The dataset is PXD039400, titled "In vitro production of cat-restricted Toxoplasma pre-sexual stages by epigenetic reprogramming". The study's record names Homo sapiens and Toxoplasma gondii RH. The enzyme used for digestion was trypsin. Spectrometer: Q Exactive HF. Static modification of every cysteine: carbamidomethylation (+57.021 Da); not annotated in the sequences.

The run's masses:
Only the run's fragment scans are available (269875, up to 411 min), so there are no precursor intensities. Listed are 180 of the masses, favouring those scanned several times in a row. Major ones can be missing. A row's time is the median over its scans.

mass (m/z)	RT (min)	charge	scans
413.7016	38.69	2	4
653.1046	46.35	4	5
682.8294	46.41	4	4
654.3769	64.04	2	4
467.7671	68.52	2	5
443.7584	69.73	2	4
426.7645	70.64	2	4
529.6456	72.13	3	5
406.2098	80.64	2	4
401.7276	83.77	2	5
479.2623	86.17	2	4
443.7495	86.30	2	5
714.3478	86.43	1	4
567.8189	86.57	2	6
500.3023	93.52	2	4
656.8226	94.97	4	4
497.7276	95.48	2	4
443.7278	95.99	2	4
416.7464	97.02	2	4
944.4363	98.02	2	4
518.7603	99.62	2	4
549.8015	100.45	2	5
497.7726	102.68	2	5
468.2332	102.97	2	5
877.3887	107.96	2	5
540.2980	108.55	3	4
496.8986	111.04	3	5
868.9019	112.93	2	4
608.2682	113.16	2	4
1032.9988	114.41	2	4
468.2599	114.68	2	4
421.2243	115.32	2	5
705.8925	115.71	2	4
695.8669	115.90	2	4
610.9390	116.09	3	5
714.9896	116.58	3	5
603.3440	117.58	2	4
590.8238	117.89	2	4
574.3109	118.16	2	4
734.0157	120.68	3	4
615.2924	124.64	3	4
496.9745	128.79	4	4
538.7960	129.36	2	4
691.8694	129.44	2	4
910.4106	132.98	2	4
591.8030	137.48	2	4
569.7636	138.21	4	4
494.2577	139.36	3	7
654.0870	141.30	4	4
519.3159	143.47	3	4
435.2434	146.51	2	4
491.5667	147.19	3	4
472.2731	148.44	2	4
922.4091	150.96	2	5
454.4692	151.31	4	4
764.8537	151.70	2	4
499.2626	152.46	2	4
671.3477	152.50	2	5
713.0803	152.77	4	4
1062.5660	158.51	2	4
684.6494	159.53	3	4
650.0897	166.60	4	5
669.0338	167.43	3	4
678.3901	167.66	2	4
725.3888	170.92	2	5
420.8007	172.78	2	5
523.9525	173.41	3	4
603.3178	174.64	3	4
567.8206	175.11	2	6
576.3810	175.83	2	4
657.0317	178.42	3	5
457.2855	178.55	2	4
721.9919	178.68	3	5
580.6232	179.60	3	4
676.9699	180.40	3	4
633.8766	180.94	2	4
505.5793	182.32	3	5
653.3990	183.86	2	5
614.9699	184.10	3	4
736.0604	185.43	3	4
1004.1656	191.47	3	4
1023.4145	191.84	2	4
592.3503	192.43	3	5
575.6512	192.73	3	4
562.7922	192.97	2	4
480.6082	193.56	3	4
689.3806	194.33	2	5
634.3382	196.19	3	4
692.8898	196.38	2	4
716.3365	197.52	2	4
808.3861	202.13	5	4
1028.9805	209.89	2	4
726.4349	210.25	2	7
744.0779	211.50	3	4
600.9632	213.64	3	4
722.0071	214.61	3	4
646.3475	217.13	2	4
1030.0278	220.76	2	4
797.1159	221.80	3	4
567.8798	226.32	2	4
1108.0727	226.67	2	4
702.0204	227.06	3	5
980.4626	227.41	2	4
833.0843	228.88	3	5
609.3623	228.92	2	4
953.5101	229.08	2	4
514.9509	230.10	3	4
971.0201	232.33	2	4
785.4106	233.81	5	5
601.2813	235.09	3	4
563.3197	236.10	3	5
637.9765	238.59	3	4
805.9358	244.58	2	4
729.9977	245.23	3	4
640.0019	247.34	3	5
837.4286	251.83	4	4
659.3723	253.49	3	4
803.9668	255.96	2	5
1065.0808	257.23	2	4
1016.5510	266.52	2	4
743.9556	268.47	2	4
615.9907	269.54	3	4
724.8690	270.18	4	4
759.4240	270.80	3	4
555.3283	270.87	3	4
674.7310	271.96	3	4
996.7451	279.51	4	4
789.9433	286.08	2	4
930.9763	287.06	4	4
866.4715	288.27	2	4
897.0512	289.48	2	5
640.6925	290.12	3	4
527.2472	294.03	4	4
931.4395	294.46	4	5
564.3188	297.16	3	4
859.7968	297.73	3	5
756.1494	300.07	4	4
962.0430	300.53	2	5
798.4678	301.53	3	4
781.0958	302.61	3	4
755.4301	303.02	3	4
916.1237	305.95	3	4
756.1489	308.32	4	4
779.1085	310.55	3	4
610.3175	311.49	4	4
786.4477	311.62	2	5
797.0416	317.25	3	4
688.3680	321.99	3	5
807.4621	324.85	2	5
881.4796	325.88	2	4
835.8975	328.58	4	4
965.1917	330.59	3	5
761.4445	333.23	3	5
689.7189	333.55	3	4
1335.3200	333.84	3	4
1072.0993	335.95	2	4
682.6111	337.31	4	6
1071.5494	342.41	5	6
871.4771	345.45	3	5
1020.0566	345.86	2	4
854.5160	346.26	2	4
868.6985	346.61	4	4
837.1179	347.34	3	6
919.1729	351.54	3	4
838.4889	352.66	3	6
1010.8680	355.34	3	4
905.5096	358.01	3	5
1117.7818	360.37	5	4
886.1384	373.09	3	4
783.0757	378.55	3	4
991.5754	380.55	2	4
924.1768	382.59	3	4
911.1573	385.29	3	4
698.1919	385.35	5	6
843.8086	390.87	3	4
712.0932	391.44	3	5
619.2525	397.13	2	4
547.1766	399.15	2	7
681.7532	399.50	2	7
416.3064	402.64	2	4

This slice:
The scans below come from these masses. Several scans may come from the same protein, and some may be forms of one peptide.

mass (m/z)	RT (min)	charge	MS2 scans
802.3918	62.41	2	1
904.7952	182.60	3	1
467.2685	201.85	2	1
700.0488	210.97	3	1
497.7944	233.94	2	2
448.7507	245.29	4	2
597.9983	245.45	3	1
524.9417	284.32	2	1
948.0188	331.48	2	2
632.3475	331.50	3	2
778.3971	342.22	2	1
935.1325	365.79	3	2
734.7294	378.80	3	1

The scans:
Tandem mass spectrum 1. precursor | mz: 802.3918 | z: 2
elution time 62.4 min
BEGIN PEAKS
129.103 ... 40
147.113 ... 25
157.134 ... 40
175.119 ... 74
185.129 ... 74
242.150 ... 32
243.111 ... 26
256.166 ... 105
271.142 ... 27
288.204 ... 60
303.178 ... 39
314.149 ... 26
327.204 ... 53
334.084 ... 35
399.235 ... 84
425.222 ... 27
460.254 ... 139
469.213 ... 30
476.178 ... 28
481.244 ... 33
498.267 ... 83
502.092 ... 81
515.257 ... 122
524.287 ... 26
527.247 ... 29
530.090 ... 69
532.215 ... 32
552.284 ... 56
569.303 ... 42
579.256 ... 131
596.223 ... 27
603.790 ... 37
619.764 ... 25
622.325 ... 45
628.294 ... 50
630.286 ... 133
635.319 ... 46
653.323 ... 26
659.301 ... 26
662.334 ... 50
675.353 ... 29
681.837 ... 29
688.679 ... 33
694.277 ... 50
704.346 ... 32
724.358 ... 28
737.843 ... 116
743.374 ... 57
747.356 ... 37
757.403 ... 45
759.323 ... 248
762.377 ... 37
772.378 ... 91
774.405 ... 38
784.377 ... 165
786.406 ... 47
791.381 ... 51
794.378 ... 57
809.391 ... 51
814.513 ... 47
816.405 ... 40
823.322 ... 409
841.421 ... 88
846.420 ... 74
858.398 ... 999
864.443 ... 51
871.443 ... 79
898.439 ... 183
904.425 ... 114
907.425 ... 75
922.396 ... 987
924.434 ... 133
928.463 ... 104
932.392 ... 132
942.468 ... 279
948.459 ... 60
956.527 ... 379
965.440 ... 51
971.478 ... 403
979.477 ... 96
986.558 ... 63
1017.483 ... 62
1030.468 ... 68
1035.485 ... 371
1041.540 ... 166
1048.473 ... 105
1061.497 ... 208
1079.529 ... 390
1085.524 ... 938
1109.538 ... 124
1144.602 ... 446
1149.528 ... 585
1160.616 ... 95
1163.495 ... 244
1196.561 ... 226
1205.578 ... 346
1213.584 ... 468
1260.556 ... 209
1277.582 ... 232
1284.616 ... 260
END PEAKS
Peak labels: 157.134 a2; 175.119 y1; 185.129 b2; 256.166 b3; 271.142 internal AAQ; 303.178 y2; 314.149 internal AQN; 327.204 b4; 515.257 y4-CH4SO; 552.284 b6-NH3; 569.303 b6; 579.256 y4; 630.286 y10-H2O++; 694.277 y5; 759.323 y6-CH4SO; 823.322 y6; 858.398 y7-CH4SO; 922.396 y7; 971.478 y8-CH4SO; 1035.485 y8; 1085.524 y9-CH4SO; 1149.528 y9; 1213.584 y10-CH4SO; 1260.556 y10-NH3; 1277.582 y10; 1284.616 y11-CH4SO
First choice: ALAAQNIVEDM(ox)EQR - very high, 99%
Protein: UDP-N-acetylhexosamine pyrophosphorylase (UAP1, Q16222, Homo sapiens)

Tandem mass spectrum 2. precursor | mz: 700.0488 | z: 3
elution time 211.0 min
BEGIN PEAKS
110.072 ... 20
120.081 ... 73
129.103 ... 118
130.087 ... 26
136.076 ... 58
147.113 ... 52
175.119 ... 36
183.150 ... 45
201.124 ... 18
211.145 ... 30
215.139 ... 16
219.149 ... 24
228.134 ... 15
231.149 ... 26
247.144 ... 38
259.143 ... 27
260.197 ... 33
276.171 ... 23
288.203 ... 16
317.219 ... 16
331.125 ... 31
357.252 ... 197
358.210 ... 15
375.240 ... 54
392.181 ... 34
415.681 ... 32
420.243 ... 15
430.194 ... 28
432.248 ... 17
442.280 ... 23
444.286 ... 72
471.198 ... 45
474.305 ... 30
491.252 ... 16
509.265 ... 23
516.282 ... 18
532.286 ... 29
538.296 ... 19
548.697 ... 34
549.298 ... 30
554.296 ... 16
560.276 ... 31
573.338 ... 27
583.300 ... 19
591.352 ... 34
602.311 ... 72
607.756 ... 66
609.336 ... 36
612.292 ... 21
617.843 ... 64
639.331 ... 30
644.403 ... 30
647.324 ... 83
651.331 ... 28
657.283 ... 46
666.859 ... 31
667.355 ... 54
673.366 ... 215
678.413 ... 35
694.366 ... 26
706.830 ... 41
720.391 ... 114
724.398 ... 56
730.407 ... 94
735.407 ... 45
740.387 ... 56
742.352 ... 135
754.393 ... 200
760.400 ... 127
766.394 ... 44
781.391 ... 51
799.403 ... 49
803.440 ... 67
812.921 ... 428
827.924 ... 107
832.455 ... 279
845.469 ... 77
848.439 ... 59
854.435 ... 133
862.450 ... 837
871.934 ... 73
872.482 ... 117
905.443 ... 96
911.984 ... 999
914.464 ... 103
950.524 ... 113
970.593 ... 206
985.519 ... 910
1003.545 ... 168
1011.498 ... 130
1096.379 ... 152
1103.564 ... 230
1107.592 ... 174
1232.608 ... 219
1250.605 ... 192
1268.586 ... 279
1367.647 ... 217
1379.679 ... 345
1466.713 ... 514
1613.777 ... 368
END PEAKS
Peak labels: 120.081 imm(F); 129.103 y1-H2O; 130.087 y1-NH3; 136.076 imm(Y); 147.113 y1; 183.150 internal PL-CO; 211.145 internal PL; 219.149 internal FV-CO; 247.144 internal FV; 259.143 b2-NH3; 260.197 y2; 276.171 b2; 357.252 y3; 358.210 b3-NH3; 375.240 b3; 392.181 internal VYE; 444.286 y4; 474.305 b4; 491.252 internal VVYE; 573.338 y5-H2O; 591.352 y5; 666.859 y11++; 694.366 precursor-NH3+++; 720.391 y6; 754.393 b12++; 812.921 y13++; 827.924 b13++; 862.450 y14++; 911.984 y15++; 985.519 y16++
First choice: KFVVYEVLREDEFSPLK - very high, 99%
Protein: UDP-N-acetylhexosamine pyrophosphorylase (UAP1, Q16222, Homo sapiens)

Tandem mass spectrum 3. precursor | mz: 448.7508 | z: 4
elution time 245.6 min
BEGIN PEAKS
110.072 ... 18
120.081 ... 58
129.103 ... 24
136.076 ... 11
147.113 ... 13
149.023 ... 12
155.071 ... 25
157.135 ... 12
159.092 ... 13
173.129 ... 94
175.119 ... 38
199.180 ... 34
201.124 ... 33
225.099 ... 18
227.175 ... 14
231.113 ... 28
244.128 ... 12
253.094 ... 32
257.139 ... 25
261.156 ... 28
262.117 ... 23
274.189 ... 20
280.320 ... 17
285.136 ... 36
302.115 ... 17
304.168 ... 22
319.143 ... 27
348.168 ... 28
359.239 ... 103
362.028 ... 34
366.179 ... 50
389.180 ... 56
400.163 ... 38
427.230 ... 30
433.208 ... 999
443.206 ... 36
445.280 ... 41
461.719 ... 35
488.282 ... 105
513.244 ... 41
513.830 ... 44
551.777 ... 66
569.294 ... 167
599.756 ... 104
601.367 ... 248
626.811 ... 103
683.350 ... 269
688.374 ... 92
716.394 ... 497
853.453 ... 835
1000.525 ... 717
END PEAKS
Peak labels: 110.072 imm(H); 120.081 imm(F); 173.129 internal LS-CO; 175.119 y1; 199.180 a2; 201.124 internal LS; 225.099 internal DH-CO; 227.175 b2; 253.094 internal DH; 257.139 internal HF-CO; 285.136 internal HF; 359.239 y3; 366.179 internal LDH; 400.163 internal DHF; 427.230 y7++; 488.282 y4; 513.244 internal LDHF; 569.294 y9++; 601.367 y5; 626.811 y10++; 683.350 y11++; 716.394 y6; 853.453 y7; 1000.525 y8
First choice: LLSLLDHFHDLEALR - very high, 99%
Protein: Transmembrane protein (BN1205_083240, B9QE07, Toxoplasma gondii)

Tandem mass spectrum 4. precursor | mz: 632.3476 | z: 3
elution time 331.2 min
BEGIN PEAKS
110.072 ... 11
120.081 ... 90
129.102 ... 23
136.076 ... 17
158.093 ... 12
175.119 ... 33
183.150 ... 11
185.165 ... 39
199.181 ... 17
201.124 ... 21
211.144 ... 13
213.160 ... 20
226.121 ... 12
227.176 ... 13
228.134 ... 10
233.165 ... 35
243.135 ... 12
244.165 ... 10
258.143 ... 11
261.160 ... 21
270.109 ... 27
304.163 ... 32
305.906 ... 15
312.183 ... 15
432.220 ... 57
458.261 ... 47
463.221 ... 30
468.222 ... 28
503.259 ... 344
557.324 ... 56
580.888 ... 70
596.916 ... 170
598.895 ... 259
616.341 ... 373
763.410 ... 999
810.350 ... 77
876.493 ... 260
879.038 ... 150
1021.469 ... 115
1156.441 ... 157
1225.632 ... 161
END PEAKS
Peak labels: 120.081 imm(F); 158.093 y1-NH3; 175.119 y1; 185.165 a2; 201.124 internal VT; 213.160 b2; 233.165 internal FI-CO; 261.160 internal FI; 304.163 y2; 432.220 y3; 458.261 b5; 463.221 internal LSDF; 503.259 y4; 557.324 b6; 616.341 y5; 763.410 y6; 876.493 y7; 1225.632 y10
First choice: LVTSGVLSDFIFLAQER - very high, 99%
Protein: Transmembrane protein (BN1205_083240, B9QE07, Toxoplasma gondii)

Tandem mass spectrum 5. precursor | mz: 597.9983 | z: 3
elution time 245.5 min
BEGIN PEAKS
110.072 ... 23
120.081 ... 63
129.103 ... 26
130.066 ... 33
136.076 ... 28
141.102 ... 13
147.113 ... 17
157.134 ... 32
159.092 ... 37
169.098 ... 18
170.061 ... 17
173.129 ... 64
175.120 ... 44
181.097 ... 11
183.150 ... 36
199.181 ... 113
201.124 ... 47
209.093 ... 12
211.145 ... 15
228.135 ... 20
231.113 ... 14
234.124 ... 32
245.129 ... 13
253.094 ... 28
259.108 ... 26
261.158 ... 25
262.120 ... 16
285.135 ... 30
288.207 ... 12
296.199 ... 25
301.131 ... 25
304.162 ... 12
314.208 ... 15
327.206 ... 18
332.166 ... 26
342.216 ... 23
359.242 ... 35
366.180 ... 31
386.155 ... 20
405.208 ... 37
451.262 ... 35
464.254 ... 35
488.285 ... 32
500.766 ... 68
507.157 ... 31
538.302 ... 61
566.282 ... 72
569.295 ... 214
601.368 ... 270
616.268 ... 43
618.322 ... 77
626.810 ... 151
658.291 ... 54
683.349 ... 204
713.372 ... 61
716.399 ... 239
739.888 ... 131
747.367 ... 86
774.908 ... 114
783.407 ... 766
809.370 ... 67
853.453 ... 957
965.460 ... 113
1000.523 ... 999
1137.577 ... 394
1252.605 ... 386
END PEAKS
The same neutral mass as scan 3, at another charge and at about the same time. The peaks in common include that scan's y4, y5, y6, y7, y8, y9++, y10++ and y11++.
Peak labels: 110.072 imm(H); 120.081 imm(F); 173.129 internal LS-CO; 175.120 y1; 199.181 a2; 201.124 internal LS; 253.094 internal DH; 285.135 internal HF; 288.207 y2; 296.199 b3-H2O; 314.208 b3; 342.216 y3-NH3; 359.242 y3; 366.180 internal LDH; 488.285 y4; 500.766 y8++; 569.295 y9++; 601.368 y5; 626.810 y10++; 683.349 y11++; 716.399 y6; 739.888 y12++; 774.908 y13-NH3++; 783.407 y13++; 853.453 y7; 1000.523 y8; 1137.577 y9; 1252.605 y10
First choice: LLSLLDHFHDLEALR - very high, 99%
Protein: Transmembrane protein (BN1205_083240, B9QE07, Toxoplasma gondii)

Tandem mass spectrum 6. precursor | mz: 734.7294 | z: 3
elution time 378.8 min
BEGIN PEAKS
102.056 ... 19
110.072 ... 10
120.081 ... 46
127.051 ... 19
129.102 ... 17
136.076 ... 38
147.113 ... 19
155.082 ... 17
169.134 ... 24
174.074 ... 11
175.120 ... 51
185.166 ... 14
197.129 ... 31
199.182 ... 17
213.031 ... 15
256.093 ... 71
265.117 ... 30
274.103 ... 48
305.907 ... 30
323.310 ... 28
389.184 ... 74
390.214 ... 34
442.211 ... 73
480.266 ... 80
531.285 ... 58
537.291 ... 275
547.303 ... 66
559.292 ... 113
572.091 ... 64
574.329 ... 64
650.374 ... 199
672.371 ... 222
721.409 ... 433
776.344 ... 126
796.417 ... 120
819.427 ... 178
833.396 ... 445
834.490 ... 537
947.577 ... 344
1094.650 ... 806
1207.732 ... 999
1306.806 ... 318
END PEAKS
Peak labels: 102.056 imm(E); 110.072 imm(H); 120.081 imm(F); 127.051 b2-H2O; 136.076 imm(Y); 155.082 internal PG; 175.120 y1; 256.093 b3-H2O; 274.103 b3; 389.184 internal PGFS; 480.266 y4; 537.291 y5; 650.374 y6; 721.409 y7; 834.490 y8; 947.577 y9; 1094.650 y10; 1207.732 y11; 1306.806 y12
First choice: GSEYPGFSAVLFLLALGPHAR - very high, 99%
Protein: Transmembrane protein (BN1205_083240, B9QE07, Toxoplasma gondii)

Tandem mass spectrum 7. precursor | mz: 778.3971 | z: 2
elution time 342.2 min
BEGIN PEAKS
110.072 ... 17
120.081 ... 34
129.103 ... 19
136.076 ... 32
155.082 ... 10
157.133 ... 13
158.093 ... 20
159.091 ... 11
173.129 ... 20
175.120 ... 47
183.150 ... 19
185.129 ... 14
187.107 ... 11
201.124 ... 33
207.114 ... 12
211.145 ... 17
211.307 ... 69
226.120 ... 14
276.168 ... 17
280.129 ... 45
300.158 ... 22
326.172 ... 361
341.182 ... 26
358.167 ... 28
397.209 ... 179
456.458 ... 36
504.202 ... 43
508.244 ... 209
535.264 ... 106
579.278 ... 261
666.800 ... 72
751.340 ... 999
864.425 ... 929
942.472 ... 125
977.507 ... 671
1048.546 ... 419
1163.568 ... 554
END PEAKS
Peak labels: 155.082 a2; 157.133 internal AL-CO; 158.093 y1-NH3; 173.129 internal LS-CO; 175.120 y1; 183.150 internal PL-CO; 185.129 internal AL; 201.124 internal LS; 211.145 internal PL; 280.129 b3; 300.158 internal LDA; 326.172 internal PLD; 397.209 internal APLD; 508.244 b5; 535.264 y5; 579.278 b6; 751.340 y7; 864.425 y8; 977.507 y9; 1048.546 y10; 1163.568 y11
First choice: (pyro)-QAPLDALLSEMTGAR - very high, 99%
Protein: Transmembrane protein (BN1205_083240, B9QE07, Toxoplasma gondii)

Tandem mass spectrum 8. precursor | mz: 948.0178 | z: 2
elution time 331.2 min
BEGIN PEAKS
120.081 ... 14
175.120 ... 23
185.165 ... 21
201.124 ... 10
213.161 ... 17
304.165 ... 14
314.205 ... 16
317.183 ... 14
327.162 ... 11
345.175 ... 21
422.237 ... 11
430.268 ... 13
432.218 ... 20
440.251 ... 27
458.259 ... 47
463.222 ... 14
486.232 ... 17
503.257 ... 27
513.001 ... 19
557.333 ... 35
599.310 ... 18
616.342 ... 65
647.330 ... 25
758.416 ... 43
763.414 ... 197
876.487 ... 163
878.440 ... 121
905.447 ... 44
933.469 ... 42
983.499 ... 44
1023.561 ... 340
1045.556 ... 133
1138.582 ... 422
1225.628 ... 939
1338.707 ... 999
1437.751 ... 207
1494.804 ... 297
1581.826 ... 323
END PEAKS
The same neutral mass as scan 4, in a different charge state and at about the same time. Recurring here: scan 4's y1, y2, y3, y4, y5, y6, y7 and y10.
Peak labels: 120.081 imm(F); 175.120 y1; 185.165 a2; 201.124 internal VT; 213.161 b2; 304.165 y2; 314.205 b3; 345.175 internal VTSG; 430.268 a5; 432.218 y3; 440.251 b5-H2O; 458.259 b5; 463.222 internal LSDF; 486.232 y4-NH3; 503.257 y4; 557.333 b6; 599.310 y5-NH3; 616.342 y5; 763.414 y6; 876.487 y7; 1023.561 y8; 1138.582 y9; 1225.628 y10; 1338.707 y11; 1437.751 y12; 1494.804 y13; 1581.826 y14
First choice: LVTSGVLSDFIFLAQER - very high, 99%
Protein: Transmembrane protein (BN1205_083240, B9QE07, Toxoplasma gondii)

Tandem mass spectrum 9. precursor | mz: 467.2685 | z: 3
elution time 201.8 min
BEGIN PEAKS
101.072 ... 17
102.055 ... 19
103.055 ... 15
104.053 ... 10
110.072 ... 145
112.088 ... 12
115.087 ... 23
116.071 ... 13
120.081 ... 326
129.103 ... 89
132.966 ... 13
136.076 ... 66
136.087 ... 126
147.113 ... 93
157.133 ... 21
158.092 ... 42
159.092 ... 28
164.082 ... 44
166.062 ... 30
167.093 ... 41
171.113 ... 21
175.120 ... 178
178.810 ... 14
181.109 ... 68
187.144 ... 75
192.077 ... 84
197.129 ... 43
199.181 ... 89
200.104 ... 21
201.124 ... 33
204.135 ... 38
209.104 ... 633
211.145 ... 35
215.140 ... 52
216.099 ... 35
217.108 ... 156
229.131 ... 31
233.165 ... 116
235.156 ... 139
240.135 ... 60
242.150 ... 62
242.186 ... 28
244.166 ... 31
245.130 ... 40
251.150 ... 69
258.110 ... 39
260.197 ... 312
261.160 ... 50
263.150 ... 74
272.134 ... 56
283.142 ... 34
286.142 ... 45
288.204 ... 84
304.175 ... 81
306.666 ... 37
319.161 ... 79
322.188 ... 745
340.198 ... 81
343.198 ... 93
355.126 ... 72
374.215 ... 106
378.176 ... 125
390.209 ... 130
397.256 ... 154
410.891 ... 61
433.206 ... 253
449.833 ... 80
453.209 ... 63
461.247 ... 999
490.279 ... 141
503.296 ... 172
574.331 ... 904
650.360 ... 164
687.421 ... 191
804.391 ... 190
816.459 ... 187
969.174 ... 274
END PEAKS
Peak labels: 101.072 imm(Q); 102.055 imm(E); 112.088 imm(R-NH3); 115.087 a2; 158.092 y1-NH3; 175.120 y1; 200.104 internal GAA; 216.099 internal SGA; 229.131 y2-NH3; 242.150 b3; 343.198 b4; 374.215 y4; 461.247 y5; 574.331 y6; 687.421 y7; 816.459 y8
First choice: AAVTLQEIISGAAR - very high, 99%
Protein: Transmembrane protein (BN1205_083240, B9QE07, Toxoplasma gondii)

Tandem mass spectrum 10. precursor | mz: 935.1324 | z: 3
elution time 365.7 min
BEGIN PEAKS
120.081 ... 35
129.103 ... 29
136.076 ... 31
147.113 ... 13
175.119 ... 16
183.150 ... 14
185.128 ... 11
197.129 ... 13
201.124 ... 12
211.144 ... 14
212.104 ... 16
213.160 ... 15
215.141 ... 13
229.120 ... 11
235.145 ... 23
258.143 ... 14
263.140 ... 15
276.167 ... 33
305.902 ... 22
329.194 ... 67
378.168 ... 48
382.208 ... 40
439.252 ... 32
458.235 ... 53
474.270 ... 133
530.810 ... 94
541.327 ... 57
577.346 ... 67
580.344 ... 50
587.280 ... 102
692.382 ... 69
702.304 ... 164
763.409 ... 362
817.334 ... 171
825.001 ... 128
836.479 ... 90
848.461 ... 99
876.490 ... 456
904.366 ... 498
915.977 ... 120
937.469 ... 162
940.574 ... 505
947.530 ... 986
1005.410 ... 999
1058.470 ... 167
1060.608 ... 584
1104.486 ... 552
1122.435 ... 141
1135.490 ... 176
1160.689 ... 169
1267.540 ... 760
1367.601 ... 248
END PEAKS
Peak labels: 129.103 a2; 136.076 imm(Y); 175.119 y1; 185.128 internal AL; 201.124 internal VT; 213.160 internal LV; 235.145 internal VY-CO; 263.140 internal VY; 329.194 y3; 378.168 internal VYD; 382.208 b8++; 458.235 y4; 474.270 b10++; 530.810 b11++; 577.346 b6; 580.344 b12++; 587.280 y5; 702.304 y6; 763.409 b8; 817.334 y7; 876.490 b9; 904.366 y8; 947.530 b10; 1005.410 y9; 1060.608 b11; 1104.486 y10; 1267.540 y11
First choice: VGHALVDAIALVYDVYVTSDDEEGPR - very high, 99%
Protein: Transmembrane protein (BN1205_083240, B9QE07, Toxoplasma gondii)

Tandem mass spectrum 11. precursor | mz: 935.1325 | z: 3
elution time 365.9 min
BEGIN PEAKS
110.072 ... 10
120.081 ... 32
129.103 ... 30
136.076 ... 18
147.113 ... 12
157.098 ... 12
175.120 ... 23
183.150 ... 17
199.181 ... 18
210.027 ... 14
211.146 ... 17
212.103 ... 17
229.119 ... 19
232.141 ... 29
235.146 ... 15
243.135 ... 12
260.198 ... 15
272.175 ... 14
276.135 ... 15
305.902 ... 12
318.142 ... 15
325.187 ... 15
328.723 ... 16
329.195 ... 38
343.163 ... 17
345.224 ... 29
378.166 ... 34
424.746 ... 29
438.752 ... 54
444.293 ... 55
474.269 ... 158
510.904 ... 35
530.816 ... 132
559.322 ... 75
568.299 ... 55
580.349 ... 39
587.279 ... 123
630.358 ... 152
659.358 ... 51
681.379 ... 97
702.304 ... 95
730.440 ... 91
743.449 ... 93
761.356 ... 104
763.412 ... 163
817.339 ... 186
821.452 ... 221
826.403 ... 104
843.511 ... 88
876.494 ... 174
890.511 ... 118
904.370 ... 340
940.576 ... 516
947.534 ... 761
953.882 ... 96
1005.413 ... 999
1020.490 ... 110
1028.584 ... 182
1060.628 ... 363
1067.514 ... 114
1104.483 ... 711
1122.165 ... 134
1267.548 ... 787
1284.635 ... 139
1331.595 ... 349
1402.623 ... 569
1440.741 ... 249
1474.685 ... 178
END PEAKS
Same precursor as scan 10 and at about the same time. Shared peaks include scan 10's y3, y5, y6, y7, y8, y9, y10 and y11.
Peak labels: 110.072 imm(H); 129.103 a2; 136.076 imm(Y); 157.098 b2; 175.120 y1; 272.175 y2; 329.195 y3; 378.166 internal VYD; 438.752 b9++; 474.269 b10++; 530.816 b11++; 580.349 b12++; 587.279 y5; 702.304 y6; 763.412 b8; 817.339 y7; 876.494 b9; 904.370 y8; 947.534 b10; 1005.413 y9; 1060.628 b11; 1104.483 y10; 1267.548 y11
First choice: VGHALVDAIALVYDVYVTSDDEEGPR - very high, 99%
Protein: Transmembrane protein (BN1205_083240, B9QE07, Toxoplasma gondii)

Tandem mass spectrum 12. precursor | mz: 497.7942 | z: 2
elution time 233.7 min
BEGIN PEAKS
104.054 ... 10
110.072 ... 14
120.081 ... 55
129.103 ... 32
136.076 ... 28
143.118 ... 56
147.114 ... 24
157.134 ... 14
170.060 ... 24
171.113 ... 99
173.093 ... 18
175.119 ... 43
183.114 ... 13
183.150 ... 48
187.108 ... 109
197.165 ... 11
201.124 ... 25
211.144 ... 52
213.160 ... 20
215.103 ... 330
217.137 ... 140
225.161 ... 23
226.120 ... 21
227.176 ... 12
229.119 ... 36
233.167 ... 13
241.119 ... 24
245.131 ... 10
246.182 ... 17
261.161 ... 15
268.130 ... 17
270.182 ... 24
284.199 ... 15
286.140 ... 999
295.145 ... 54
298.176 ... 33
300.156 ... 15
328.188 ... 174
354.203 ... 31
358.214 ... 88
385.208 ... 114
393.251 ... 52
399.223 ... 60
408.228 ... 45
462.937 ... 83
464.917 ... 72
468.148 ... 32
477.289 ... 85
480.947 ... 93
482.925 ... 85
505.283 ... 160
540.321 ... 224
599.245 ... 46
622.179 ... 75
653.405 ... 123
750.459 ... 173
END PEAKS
Peak labels: 104.054 imm(M); 120.081 imm(F); 129.103 y1-H2O; 147.114 y1; 217.137 a2; 245.131 b2; 246.182 y2; 393.251 y3; 540.321 y4; 653.405 y5; 750.459 y6
First choice: MLPIFFVK - very high, 99%
Protein: Transmembrane protein (BN1205_083240, B9QE07, Toxoplasma gondii)

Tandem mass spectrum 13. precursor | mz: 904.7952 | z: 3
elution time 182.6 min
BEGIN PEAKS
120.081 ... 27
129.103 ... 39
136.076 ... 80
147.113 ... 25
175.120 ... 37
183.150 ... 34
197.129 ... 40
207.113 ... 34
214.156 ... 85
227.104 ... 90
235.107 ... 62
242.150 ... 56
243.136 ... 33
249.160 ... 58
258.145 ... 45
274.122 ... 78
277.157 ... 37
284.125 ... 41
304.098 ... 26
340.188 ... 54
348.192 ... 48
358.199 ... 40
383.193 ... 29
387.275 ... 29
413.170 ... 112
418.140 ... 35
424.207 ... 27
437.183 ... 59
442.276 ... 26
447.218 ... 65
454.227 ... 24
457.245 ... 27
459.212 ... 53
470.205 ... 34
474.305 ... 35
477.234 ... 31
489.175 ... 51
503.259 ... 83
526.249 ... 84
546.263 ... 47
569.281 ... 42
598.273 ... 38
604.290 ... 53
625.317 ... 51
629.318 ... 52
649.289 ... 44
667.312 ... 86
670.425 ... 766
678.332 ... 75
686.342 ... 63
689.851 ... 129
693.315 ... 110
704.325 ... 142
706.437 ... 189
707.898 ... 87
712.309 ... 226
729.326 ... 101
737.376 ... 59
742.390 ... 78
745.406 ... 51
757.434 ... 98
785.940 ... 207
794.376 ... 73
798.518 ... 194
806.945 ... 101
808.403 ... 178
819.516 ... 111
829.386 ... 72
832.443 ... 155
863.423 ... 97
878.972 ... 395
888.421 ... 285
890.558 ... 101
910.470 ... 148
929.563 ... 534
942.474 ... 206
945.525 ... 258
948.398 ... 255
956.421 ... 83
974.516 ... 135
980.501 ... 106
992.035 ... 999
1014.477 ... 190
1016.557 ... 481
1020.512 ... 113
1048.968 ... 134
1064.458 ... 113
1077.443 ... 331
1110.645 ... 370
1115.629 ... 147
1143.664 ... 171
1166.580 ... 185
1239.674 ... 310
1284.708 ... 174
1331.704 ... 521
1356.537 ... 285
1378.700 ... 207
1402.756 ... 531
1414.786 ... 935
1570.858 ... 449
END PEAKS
Peak labels: 175.120 y1; 214.156 a2; 242.150 b2; 304.098 internal MGD; 387.275 y3; 418.140 internal MGDN; 470.205 internal PEWG; 474.305 y4; 670.425 y6; 707.898 y13++; 712.309 b7-H2O; 757.434 y14++; 785.940 y15++; 798.518 y7; 878.972 y16++; 929.563 y8; 956.421 b9; 992.035 y18++; 1414.786 y13; 1570.858 y15
First choice: QIMGDNAPEWGVGSQNVMKPVSVLR - very high, 99%
Protein: Transmembrane protein (BN1205_083240, B9QE07, Toxoplasma gondii)

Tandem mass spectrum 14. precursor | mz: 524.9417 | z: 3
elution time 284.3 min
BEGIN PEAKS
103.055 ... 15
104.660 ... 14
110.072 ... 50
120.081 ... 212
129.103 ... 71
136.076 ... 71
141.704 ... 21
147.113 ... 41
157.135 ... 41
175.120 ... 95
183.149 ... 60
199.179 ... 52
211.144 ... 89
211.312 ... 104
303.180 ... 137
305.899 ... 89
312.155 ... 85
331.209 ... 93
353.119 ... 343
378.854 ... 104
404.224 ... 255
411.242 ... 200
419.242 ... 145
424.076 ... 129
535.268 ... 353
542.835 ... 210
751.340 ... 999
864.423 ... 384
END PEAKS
Relative to scan 7, this peptide measures about 17.02 Da heavier. The peaks in common include scan 7's y1, y5, y7 and y8.
Peak labels: 175.120 y1; 183.149 internal PL-CO; 211.144 internal PL; 303.180 y3; 404.224 y4; 535.268 y5; 751.340 y7; 864.423 y8
First choice: QAPLDALLSEMTGAR - high, 90%
Protein: Transmembrane protein (BN1205_083240, B9QE07, Toxoplasma gondii)

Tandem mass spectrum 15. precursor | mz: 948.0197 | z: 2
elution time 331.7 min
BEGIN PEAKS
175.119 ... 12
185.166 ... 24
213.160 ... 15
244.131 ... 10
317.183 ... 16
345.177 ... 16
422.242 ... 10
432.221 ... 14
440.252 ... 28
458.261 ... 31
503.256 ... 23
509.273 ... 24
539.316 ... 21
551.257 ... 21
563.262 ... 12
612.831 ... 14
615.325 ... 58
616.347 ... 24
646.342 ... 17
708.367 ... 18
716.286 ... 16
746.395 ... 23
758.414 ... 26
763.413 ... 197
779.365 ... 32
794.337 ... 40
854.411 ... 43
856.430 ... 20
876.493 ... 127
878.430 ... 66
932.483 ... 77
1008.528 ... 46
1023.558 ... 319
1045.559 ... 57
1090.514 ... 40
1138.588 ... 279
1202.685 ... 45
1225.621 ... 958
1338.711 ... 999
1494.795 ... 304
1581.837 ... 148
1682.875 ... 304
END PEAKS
Same precursor as scan 8. Recurring here: that scan's y6, y7, y8, y9, y10, y11, y13 and y14.
Peak labels: 175.119 y1; 185.166 a2; 213.160 b2; 244.131 internal SGV; 345.177 internal VTSG; 432.221 y3; 440.252 b5-H2O; 458.261 b5; 503.256 y4; 539.316 b6-H2O; 616.347 y5; 763.413 y6; 876.493 y7; 1023.558 y8; 1138.588 y9; 1225.621 y10; 1338.711 y11; 1494.795 y13; 1581.837 y14; 1682.875 y15
First choice: LVTSGVLSDFIFLAQER - very high, 99%
Protein: Transmembrane protein (BN1205_083240, B9QE07, Toxoplasma gondii)

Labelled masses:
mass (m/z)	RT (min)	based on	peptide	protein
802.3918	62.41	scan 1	ALAAQNIVEDM(ox)EQR	UAP1
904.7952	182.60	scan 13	QIMGDNAPEWGVGSQNVMKPVSVLR	Transmembrane protein (B9QE07)
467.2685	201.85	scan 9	AAVTLQEIISGAAR	Transmembrane protein (B9QE07)
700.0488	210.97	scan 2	KFVVYEVLREDEFSPLK	UAP1
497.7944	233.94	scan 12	MLPIFFVK	Transmembrane protein (B9QE07)
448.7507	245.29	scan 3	LLSLLDHFHDLEALR	Transmembrane protein (B9QE07)
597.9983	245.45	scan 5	LLSLLDHFHDLEALR	Transmembrane protein (B9QE07)
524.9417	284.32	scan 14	QAPLDALLSEMTGAR	Transmembrane protein (B9QE07)
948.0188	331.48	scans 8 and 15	LVTSGVLSDFIFLAQER	Transmembrane protein (B9QE07)
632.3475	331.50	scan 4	LVTSGVLSDFIFLAQER	Transmembrane protein (B9QE07)
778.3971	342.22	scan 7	(pyro)-QAPLDALLSEMTGAR	Transmembrane protein (B9QE07)
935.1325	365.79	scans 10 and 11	VGHALVDAIALVYDVYVTSDDEEGPR	Transmembrane protein (B9QE07)
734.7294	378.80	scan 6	GSEYPGFSAVLFLLALGPHAR	Transmembrane protein (B9QE07)

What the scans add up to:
- Scans 1 and 2: 2 peptides of UDP-N-acetylhexosamine pyrophosphorylase (UAP1, Q16222, Homo sapiens). These scans cover residues 229-242 and 391-407 of its 522 residues.
- Scans 3, 4, 5, 6, 7, 8, 9, 10, 11, 12, 13, 14 and 15: 8 peptides of Transmembrane protein (BN1205_083240, B9QE07, Toxoplasma gondii). These scans cover residues 127-147, 194-218, 317-330, 381-406, 462-469, 484-498, 581-595 and 812-828 of its 921 residues.